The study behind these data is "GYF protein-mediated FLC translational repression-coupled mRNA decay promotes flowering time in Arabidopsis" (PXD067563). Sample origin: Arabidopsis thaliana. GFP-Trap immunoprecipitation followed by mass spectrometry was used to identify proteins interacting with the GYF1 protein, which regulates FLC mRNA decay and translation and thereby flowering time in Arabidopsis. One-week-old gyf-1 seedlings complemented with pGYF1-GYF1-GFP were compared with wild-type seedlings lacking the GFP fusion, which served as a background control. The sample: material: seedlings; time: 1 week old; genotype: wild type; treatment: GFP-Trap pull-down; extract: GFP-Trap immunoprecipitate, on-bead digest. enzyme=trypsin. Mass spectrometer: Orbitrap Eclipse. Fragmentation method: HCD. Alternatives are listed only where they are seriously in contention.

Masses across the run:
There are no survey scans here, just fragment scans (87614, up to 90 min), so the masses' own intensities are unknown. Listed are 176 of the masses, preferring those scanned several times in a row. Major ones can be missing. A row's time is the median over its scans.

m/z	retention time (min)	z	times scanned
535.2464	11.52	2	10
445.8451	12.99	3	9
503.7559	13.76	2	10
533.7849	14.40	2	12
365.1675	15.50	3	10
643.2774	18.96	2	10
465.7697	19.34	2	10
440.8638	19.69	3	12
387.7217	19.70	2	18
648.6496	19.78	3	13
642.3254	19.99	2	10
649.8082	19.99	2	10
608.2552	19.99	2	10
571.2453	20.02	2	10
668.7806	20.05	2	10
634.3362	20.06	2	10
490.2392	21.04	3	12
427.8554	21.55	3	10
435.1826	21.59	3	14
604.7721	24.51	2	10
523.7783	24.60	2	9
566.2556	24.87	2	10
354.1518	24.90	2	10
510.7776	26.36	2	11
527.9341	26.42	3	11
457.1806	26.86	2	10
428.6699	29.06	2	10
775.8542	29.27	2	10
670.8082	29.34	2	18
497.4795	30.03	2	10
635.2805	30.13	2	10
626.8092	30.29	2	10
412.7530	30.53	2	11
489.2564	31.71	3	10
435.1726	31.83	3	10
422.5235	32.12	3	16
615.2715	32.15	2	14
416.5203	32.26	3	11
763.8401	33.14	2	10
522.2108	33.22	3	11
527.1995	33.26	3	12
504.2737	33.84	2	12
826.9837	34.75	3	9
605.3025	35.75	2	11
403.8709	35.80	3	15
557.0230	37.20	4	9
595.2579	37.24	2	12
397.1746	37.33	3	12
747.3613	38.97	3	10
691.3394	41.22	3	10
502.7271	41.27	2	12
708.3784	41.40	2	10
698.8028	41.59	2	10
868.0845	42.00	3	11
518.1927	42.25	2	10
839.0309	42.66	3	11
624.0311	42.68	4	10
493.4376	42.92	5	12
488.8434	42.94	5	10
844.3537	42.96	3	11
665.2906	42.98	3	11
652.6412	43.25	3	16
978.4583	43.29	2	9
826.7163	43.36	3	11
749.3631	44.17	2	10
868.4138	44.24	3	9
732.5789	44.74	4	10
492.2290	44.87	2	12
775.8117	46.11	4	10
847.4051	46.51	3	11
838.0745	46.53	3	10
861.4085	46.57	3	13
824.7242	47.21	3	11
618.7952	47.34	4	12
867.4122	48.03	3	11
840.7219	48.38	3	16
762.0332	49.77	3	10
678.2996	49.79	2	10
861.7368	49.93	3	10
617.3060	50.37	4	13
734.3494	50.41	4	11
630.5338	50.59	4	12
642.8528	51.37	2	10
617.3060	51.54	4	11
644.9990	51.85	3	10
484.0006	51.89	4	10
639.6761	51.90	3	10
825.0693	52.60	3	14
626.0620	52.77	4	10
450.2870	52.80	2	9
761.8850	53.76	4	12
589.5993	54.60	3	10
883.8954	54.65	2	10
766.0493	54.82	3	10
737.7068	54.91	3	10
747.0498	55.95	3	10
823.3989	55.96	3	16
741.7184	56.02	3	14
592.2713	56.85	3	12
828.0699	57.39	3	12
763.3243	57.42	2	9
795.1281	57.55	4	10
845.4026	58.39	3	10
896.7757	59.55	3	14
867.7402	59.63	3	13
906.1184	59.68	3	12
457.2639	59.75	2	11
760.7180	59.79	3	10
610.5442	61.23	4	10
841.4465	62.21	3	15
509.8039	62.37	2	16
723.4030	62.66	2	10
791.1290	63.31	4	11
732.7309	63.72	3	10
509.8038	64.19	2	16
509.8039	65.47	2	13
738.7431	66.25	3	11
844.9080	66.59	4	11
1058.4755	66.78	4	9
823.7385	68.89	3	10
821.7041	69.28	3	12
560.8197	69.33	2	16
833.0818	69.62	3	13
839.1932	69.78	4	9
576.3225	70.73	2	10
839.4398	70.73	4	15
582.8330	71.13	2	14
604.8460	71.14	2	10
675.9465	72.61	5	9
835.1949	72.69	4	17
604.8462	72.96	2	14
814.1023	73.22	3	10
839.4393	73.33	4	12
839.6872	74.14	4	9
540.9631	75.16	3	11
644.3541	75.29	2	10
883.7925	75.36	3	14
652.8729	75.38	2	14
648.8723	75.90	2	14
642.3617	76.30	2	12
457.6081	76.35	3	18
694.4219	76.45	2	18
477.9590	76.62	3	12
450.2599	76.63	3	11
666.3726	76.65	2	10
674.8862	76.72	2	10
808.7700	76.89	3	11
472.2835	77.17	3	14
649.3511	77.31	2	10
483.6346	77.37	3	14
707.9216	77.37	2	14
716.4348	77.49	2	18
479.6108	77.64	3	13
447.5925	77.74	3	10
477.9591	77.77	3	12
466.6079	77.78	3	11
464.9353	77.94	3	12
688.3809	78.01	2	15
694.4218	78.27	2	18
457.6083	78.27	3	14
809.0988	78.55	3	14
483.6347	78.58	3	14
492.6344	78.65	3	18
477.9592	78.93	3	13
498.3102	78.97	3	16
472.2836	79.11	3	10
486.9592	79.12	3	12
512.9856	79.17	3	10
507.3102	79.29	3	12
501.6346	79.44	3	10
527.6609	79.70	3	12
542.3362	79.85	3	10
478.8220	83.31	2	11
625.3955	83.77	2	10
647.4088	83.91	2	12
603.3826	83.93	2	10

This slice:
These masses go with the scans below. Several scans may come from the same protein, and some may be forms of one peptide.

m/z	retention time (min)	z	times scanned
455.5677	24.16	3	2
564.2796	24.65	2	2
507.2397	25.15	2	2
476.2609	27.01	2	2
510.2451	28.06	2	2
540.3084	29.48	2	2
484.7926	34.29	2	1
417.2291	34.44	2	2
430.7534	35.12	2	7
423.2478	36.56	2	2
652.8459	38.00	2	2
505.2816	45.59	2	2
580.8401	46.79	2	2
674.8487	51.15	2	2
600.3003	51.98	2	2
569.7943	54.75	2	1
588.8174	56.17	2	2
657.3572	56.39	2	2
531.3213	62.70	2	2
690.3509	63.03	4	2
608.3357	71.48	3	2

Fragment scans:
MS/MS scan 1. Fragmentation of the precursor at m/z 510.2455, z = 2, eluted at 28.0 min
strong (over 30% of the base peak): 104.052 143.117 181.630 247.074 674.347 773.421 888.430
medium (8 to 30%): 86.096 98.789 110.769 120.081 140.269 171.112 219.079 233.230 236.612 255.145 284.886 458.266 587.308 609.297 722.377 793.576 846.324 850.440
Ions assigned: 104.052 -> imm. M | 219.079 -> a2+ | 247.074 -> b2+ | 255.145 -> y2-NH3+ | 458.266 -> y4+ | 587.308 -> y5+ | 674.347 -> y6+ | 773.421 -> y7+ | 888.430 -> y8+
Top hit: MDVSESVPR (prob. 99%)
Source protein: Bifunctional D-cysteine desulfhydrase/1-aminocyclopropane-1-carboxylate deaminase, mitochondrial (DCD, F4HYF3)

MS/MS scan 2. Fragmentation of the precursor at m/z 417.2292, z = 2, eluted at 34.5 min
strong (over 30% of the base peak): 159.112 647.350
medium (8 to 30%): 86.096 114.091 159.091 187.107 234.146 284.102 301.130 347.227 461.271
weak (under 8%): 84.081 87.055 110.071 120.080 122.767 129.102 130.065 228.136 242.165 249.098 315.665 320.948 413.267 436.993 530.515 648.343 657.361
Ions assigned: 84.081 -> imm. K-NH3 | 86.096 -> imm. L/I | 87.055 -> imm. N | 129.102 -> y1-H2O+ | 159.091 -> imm. W | 159.112 -> a2+ | 187.107 -> b2+ | 228.136 -> int(NL) | 234.146 -> y2+ | 301.130 -> int(WN) | 315.665 -> y5-NH3++ | 347.227 -> y3+ | 461.271 -> y4+ | 647.350 -> y5+
Top hit: SVWNLSK (prob. 95%)
Source protein: DNA damage-repair/toleration protein DRT102 (DRT102, Q05212)

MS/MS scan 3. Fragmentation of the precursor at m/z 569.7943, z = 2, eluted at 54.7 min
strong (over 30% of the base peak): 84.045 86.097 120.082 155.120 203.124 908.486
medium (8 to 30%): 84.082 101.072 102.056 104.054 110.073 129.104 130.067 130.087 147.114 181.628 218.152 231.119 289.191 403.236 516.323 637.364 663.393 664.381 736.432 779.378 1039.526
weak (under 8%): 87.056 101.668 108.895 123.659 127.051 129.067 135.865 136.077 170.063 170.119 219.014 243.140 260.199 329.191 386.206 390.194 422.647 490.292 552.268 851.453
Ions assigned: 84.045 -> imm. E-H2O | 84.082 -> imm. K-NH3 | 86.097 -> imm. L/I | 102.056 -> imm. E | 104.054 -> imm. M | 120.082 -> imm. F | 129.104 -> y1-H2O+ | 130.087 -> y1-NH3+ | 147.114 -> y1+ | 203.124 -> a2+ | 231.119 -> b2+ | 260.199 -> y2+ | 490.292 -> y4+ | 637.364 -> y5+ | 736.432 -> y6+ | 851.453 -> y7+ | 908.486 -> y8+ | 1039.526 -> y9+
Top hit: VMGDVFTELK (prob. 99%)
Source protein: Alanine--tRNA ligase (ALATS, P36428)

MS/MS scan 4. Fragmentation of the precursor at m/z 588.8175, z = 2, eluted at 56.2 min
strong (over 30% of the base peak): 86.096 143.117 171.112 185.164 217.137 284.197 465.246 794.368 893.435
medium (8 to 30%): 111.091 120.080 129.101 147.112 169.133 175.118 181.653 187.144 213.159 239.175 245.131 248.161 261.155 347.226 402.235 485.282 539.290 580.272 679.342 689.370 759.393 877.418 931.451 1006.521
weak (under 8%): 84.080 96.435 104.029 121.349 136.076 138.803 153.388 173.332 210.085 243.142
Ions assigned: 84.080 -> imm. K-NH3 | 86.096 -> imm. L/I | 120.080 -> imm. F | 129.101 -> y1-H2O+ | 143.117 -> a2+ | 147.112 -> y1+ | 171.112 -> b2+ | 185.164 -> int(LV-CO) | 213.159 -> int(LV) | 261.155 -> y2+ | 284.197 -> b3+ | 465.246 -> y4+ | 580.272 -> y5+ | 679.342 -> y6+ | 794.368 -> y7+ | 893.435 -> y8+ | 1006.521 -> y9+
Top hit: GLLVDVDGFNK (prob. 99%)
Source protein: Alanine--tRNA ligase (ALATS, P36428)

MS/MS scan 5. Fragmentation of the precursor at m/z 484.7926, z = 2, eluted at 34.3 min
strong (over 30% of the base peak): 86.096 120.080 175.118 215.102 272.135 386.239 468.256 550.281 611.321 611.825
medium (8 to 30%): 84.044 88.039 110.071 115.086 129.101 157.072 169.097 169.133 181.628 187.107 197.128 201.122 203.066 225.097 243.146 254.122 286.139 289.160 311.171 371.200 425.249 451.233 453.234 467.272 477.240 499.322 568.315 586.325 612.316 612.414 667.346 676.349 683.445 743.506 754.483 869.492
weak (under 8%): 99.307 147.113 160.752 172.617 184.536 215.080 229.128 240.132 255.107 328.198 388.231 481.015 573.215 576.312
Ions assigned: 86.096 -> imm. L/I | 88.039 -> imm. D | 129.101 -> y1-H2O+ | 147.113 -> y1+ | 187.107 -> a2+ | 201.122 -> y2-NH3+ | 215.102 -> b2+ | 240.132 -> int(PAA) | 286.139 -> b3+ | 386.239 -> y4+ | 499.322 -> y5+ | 612.414 -> y6+ | 683.445 -> y7+ | 754.483 -> y8+
Top hit: VDAAIIPAAK (prob. 99%)
Source protein: Alanine--tRNA ligase (ALATS, P36428)

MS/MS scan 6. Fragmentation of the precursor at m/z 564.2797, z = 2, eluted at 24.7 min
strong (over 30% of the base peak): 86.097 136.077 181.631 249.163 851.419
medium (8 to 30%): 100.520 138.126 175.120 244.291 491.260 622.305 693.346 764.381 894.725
Ions assigned: 86.097 -> imm. L/I | 136.077 -> imm. Y | 175.120 -> y1+ | 249.163 -> a2+ | 491.260 -> y5+ | 622.305 -> y6+ | 693.346 -> y7+ | 764.381 -> y8+ | 851.419 -> y9+
Top hit: LYSAAMTGSAR (prob. 99%)
Source protein: Mitochondrial import inner membrane translocase subunit TIM50 (TIM50, Q8VYE2)

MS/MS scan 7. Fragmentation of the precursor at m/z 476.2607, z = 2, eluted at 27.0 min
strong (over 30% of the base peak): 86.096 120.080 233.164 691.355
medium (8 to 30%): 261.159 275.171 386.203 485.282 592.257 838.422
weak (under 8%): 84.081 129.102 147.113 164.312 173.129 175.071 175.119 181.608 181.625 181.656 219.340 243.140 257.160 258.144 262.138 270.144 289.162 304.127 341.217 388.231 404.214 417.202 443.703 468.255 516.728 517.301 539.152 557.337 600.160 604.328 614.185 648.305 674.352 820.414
Ions assigned: 84.081 -> imm. K-NH3 | 86.096 -> imm. L/I | 120.080 -> imm. F | 129.102 -> y1-H2O+ | 147.113 -> y1+ | 175.071 -> int(SS) | 233.164 -> a2+ | 257.160 -> y2-H2O+ | 258.144 -> y2-NH3+ | 261.159 -> b2+ | 275.171 -> y2+ | 386.203 -> y3-H2O+ | 404.214 -> y3+ | 517.301 -> y4+ | 604.328 -> y5+ | 691.355 -> y6+ | 820.414 -> y7-H2O+ | 838.422 -> y7+
Top hit: IFSSIEQK (prob. 99%)
Source protein: phosphoenolpyruvate carboxylase (AT9943_LOCUS9249, A0A7G2EJX0)

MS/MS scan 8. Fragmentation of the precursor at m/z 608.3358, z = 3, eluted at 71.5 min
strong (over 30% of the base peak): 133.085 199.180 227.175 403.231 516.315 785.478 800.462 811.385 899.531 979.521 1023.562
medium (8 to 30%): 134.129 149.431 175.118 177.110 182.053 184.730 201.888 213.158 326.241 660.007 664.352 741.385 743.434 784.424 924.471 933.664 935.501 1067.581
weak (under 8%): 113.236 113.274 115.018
Ions assigned: 175.118 -> y1+ | 199.180 -> a2+ | 213.158 -> int(LV) | 227.175 -> b2+ | 326.241 -> int(LLV) | 403.231 -> y3+ | 516.315 -> y4+ | 743.434 -> y6+ | 800.462 -> y7+ | 811.385 -> b8+ | 899.531 -> y8+ | 924.471 -> b9+
Top hit: LLADEDPGLVGNLLVER (prob. 99%)
Source protein: Bifunctional D-cysteine desulfhydrase/1-aminocyclopropane-1-carboxylate deaminase, mitochondrial (DCD, F4HYF3)

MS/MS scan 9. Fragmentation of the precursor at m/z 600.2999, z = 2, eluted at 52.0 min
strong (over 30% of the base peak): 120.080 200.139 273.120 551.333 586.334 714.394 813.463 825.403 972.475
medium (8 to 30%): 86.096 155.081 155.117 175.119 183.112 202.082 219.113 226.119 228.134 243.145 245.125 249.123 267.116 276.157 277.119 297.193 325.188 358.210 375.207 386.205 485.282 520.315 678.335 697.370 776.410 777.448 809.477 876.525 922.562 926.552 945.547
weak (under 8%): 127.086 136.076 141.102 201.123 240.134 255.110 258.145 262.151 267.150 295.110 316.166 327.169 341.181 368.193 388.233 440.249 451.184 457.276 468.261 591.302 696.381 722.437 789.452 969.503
Ions assigned: 86.096 -> imm. L/I | 120.080 -> imm. F | 200.139 -> a2+ | 228.134 -> b2+ | 258.145 -> y2-H2O+ | 276.157 -> y2+ | 375.207 -> b3+ | 451.184 -> int(FSTD) | 591.302 -> y5+ | 678.335 -> y6+ | 825.403 -> y7+ | 972.475 -> y8+
Top hit: NLFFSTDVEK (prob. 99%)
Source protein: UDP-glucose 6-dehydrogenase 4 (UGD4, Q9FM01) (or a close relative)

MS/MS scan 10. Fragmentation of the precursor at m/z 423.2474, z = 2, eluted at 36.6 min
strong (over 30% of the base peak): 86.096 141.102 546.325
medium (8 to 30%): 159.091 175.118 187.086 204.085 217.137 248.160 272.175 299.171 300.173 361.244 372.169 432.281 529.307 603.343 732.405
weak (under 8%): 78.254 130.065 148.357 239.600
Ions assigned: 86.096 -> imm. L/I | 159.091 -> imm. W | 248.160 -> y2+ | 272.175 -> a2+ | 299.171 -> int(NAL) | 300.173 -> b2+ | 361.244 -> y3+ | 372.169 -> int(WNA) | 432.281 -> y4+ | 546.325 -> y5+ | 732.405 -> y6+
Top hit: LWNALTK (prob. 99%)
Source protein: F-box/kelch-repeat protein At1g24800 (At1g24800, P0DI02)

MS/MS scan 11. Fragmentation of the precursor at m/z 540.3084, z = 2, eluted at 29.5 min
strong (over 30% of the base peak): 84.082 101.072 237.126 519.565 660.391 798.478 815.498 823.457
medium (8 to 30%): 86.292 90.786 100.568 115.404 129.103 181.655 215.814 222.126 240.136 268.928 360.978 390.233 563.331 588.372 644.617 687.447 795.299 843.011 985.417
Ions assigned: 84.082 -> imm. K-NH3 | 101.072 -> imm. Q | 129.103 -> y1-H2O+ | 237.126 -> a2+ | 390.233 -> y4+ | 588.372 -> y6+ | 687.447 -> y7+ | 798.478 -> y8-NH3+ | 815.498 -> y8+
Top hit: TYQVVVAATK (prob. 90%)
Source protein: Bifunctional dihydrofolate reductase-thymidylate synthase 1 (THY-1, Q05762) (or a close relative)

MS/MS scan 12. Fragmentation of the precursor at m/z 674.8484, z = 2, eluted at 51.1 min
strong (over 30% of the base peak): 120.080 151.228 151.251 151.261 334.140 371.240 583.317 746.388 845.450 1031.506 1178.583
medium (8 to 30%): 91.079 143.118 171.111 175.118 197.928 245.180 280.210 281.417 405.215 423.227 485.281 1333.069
Ions assigned: 120.080 -> imm. F | 143.118 -> a2+ | 171.111 -> b2+ | 175.118 -> y1+ | 334.140 -> int(FGE) | 371.240 -> y3+ | 423.227 -> y7++ | 583.317 -> y5+ | 746.388 -> y6+ | 845.450 -> y7+ | 1031.506 -> y9+ | 1178.583 -> y10+
Top hit: AVFGEVYPDPVR (prob. 99%)
Source protein: Alanine--tRNA ligase (ALATS, P36428)

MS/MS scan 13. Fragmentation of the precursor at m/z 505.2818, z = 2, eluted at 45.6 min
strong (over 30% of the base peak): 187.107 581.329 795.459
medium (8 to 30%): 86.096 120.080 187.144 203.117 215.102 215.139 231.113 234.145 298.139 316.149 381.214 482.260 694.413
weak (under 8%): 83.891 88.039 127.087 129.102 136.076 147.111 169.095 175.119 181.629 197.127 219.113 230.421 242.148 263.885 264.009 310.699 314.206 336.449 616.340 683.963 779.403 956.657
Ions assigned: 86.096 -> imm. L/I | 88.039 -> a1+ | 120.080 -> imm. F | 129.102 -> y1-H2O+ | 147.111 -> y1+ | 187.107 -> a2+ | 187.144 -> int(TI-CO) | 197.127 -> int(TI-H2O) | 215.102 -> b2+ | 215.139 -> int(TI) | 234.145 -> y2+ | 298.139 -> b3-H2O+ | 314.206 -> int(VTI) | 316.149 -> b3+ | 381.214 -> y3+ | 482.260 -> y4+ | 581.329 -> y5+ | 694.413 -> y6+ | 795.459 -> y7+
Top hit: DVTIVTFSK (prob. 99%)
Source protein: Pyruvate dehydrogenase E1 component subunit beta-1, mitochondrial (PDH2, Q38799)

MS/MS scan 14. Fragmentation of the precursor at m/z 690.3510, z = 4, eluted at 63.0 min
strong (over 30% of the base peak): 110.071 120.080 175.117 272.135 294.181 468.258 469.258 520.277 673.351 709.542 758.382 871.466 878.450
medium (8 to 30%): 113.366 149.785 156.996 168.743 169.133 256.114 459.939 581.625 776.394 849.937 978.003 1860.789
Ions assigned: 110.071 -> imm. H | 120.080 -> imm. F | 294.181 -> y2+ | 520.277 -> y4+ | 758.382 -> b6+ | 849.937 -> b14++ | 871.466 -> b7+ | 878.450 -> b15++ | 978.003 -> b17++
Top hit: RMEIVELPSHPYFVGAQFHPEFK (prob. 90%)
Source protein: CTP synthase (C24_LOCUS12424, A0A5S9XBQ0)

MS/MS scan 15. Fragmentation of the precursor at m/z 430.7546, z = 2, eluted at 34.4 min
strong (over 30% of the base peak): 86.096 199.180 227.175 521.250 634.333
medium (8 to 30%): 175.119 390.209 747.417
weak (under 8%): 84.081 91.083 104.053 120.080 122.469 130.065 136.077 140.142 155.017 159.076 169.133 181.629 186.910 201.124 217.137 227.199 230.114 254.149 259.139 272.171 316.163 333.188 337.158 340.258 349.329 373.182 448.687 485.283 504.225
Ions assigned: 86.096 -> imm. L/I | 104.053 -> imm. M | 159.076 -> int(GT) | 175.119 -> y1+ | 199.180 -> a2+ | 227.175 -> b2+ | 259.139 -> y2-NH3+ | 316.163 -> y3-NH3+ | 333.188 -> y3+ | 340.258 -> b3+ | 373.182 -> y4-NH3+ | 390.209 -> y4+ | 504.225 -> y5-NH3+ | 521.250 -> y5+ | 634.333 -> y6+ | 747.417 -> y7+
Top hit: ILIMGGTR (prob. 99%)
Source protein: Chloroplast stem-loop binding protein of 41 kDa b, chloroplastic (CSP41B, Q9SA52)

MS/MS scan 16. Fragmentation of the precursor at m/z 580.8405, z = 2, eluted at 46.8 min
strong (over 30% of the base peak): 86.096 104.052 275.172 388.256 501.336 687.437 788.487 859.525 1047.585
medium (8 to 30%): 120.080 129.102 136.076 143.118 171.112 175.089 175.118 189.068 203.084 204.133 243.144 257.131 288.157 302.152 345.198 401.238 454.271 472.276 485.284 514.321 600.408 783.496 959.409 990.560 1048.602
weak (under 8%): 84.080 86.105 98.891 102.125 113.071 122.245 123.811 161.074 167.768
Ions assigned: 84.080 -> imm. K-NH3 | 86.096 -> imm. L/I | 104.052 -> imm. M | 129.102 -> y1-H2O+ | 143.118 -> a2+ | 161.074 -> int(GM-CO) | 171.112 -> b2+ | 175.089 -> int(MA-CO) | 189.068 -> int(GM) | 203.084 -> int(MA) | 204.133 -> y2+ | 275.172 -> y3+ | 288.157 -> int(TSV) | 302.152 -> b3+ | 388.256 -> y4+ | 401.238 -> int(TSVI) | 501.336 -> y5+ | 600.408 -> y6+ | 687.437 -> y7+ | 788.487 -> y8+ | 859.525 -> y9+ | 990.560 -> y10+ | 1047.585 -> y11+
Top hit: LGMATSVIIAGK (prob. 99%)
Source protein: Probable ribose-5-phosphate isomerase 3, chloroplastic (RPI3, Q9S726)

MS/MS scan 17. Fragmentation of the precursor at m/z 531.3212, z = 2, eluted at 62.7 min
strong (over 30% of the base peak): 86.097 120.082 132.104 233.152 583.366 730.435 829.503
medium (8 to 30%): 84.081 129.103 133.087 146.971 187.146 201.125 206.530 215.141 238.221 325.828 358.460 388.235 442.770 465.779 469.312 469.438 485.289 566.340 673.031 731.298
Ions assigned: 84.081 -> imm. K-NH3 | 86.097 -> imm. L/I | 120.082 -> imm. F | 132.104 -> y1+ | 201.125 -> int(VT) | 215.141 -> y2-H2O+ | 233.152 -> y2+ | 465.779 -> b9++ | 566.340 -> b6-NH3+ | 583.366 -> b6+ | 730.435 -> b7+ | 829.503 -> b8+
Top hit: KGVAINFVTL (prob. 99%)
Source protein: Eukaryotic initiation factor 4A-2 (TIF4A-2, P41377)

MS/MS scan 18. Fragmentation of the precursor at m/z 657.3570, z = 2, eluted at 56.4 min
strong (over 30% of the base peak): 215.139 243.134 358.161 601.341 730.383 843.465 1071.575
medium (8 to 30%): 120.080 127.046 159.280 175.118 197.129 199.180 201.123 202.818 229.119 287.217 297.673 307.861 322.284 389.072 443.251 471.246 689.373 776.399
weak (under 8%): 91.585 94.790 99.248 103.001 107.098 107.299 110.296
Ions assigned: 175.118 -> y1+ | 201.123 -> int(DL-CO) | 215.139 -> a2+ | 229.119 -> int(DL) | 243.134 -> b2+ | 358.161 -> b3+ | 443.251 -> a4+ | 471.246 -> b4+ | 601.341 -> y5+ | 730.383 -> y6+ | 843.465 -> y7+ | 1071.575 -> y9+
Top hit: LEDLIEQLNAR (prob. 99%)
Source protein: La protein 1 (LA1, Q93ZV7)

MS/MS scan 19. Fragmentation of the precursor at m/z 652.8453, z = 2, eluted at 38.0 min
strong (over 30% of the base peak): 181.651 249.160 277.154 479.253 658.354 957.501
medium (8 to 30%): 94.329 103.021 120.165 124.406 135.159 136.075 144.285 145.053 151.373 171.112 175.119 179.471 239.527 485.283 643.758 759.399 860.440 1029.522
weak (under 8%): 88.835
Ions assigned: 136.075 -> imm. Y | 171.112 -> int(IG) | 175.119 -> y1+ | 249.160 -> a2+ | 277.154 -> b2+ | 479.253 -> y9++ | 658.354 -> y6+ | 759.399 -> y7+ | 860.440 -> y8+ | 957.501 -> y9+
Top hit: IYAPTTPSIGER (prob. 99%)
Source protein: Protein ECERIFERUM 26 (CER26, Q9SVM9)

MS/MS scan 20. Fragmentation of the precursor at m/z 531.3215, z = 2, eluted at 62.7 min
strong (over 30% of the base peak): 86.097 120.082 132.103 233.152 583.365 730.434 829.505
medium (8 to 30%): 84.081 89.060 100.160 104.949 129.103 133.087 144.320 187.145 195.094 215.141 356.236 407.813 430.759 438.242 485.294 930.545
The same precursor as scan 17 and at about the same time. Shared peaks include that scan's b6+, b7+, b8+, y1+ and y2+.
Ions assigned: 84.081 -> imm. K-NH3 | 86.097 -> imm. L/I | 120.082 -> imm. F | 132.103 -> y1+ | 215.141 -> y2-H2O+ | 233.152 -> y2+ | 356.236 -> b4+ | 583.365 -> b6+ | 730.434 -> b7+ | 829.505 -> b8+ | 930.545 -> b9+
Top hit: KGVAINFVTL (prob. 99%)
Source protein: Eukaryotic initiation factor 4A-2 (TIF4A-2, P41377)

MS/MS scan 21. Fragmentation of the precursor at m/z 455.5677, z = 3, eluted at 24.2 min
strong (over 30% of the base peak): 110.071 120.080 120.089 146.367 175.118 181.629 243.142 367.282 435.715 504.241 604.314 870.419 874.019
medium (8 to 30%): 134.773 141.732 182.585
Ions assigned: 110.071 -> imm. H | 120.080 -> imm. F | 175.118 -> y1+ | 435.715 -> y7++ | 504.241 -> y8++ | 604.314 -> y5+ | 870.419 -> y7+
Top hit: IPFHHEMAQVR (prob. 90%)
Source protein: Clavaminate synthase-like protein At3g21360 (At3g21360, Q9LIG0)

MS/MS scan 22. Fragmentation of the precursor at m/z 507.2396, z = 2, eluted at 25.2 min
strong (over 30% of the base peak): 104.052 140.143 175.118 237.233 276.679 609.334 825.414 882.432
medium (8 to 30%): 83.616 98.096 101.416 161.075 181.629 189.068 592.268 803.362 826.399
Ions assigned: 104.052 -> imm. M | 161.075 -> a2+ | 175.118 -> y1+ | 189.068 -> b2+ | 609.334 -> y5+ | 825.414 -> y7+ | 882.432 -> y8+
Top hit: MGSETGYLR (prob. 99%)
Source protein: La protein 1 (LA1, Q93ZV7)

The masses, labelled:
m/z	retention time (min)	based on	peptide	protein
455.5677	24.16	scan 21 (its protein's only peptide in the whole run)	IPFHHEMAQVR	At3g21360 (rests on one peptide)
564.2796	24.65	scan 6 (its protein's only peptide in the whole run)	LYSAAMTGSAR	TIM50 (rests on one peptide)
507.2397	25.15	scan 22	MGSETGYLR	LA1
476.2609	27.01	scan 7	IFSSIEQK	phosphoenolpyruvate carboxylase (A0A7G2EJX0)
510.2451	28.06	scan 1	MDVSESVPR	DCD
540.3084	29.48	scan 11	TYQVVVAATK	THY-1 (or a close relative)
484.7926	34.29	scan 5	VDAAIIPAAK	ALATS
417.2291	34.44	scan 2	SVWNLSK	DRT102
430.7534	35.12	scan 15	ILIMGGTR	CSP41B
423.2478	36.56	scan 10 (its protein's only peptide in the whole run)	LWNALTK	At1g24800 (rests on one peptide)
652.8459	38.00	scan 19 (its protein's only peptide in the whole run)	IYAPTTPSIGER	CER26 (rests on one peptide)
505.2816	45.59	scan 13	DVTIVTFSK	PDH2
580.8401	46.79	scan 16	LGMATSVIIAGK	RPI3
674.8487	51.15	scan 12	AVFGEVYPDPVR	ALATS
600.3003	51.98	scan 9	NLFFSTDVEK	UGD4 (or a close relative)
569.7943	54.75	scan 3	VMGDVFTELK	ALATS
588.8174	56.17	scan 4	GLLVDVDGFNK	ALATS
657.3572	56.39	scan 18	LEDLIEQLNAR	LA1
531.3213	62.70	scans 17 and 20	KGVAINFVTL	TIF4A-2
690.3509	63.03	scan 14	RMEIVELPSHPYFVGAQFHPEFK	CTP synthase (A0A5S9XBQ0)
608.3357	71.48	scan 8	LLADEDPGLVGNLLVER	DCD

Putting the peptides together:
- Scans 1 and 8: 2 peptides of Bifunctional D-cysteine desulfhydrase/1-aminocyclopropane-1-carboxylate deaminase, mitochondrial (DCD, F4HYF3). These scans cover residues 146-162 and 385-393 of its 401 residues.
- Scans 3, 4, 5 and 12: 4 peptides of Alanine--tRNA ligase (ALATS, P36428). These scans cover residues 409-418, 485-495, 726-737 and 838-847 of its 1003 residues.
- Scans 18 and 22: 2 peptides of La protein 1 (LA1, Q93ZV7). These scans cover residues 106-116 and 336-344 of its 433 residues.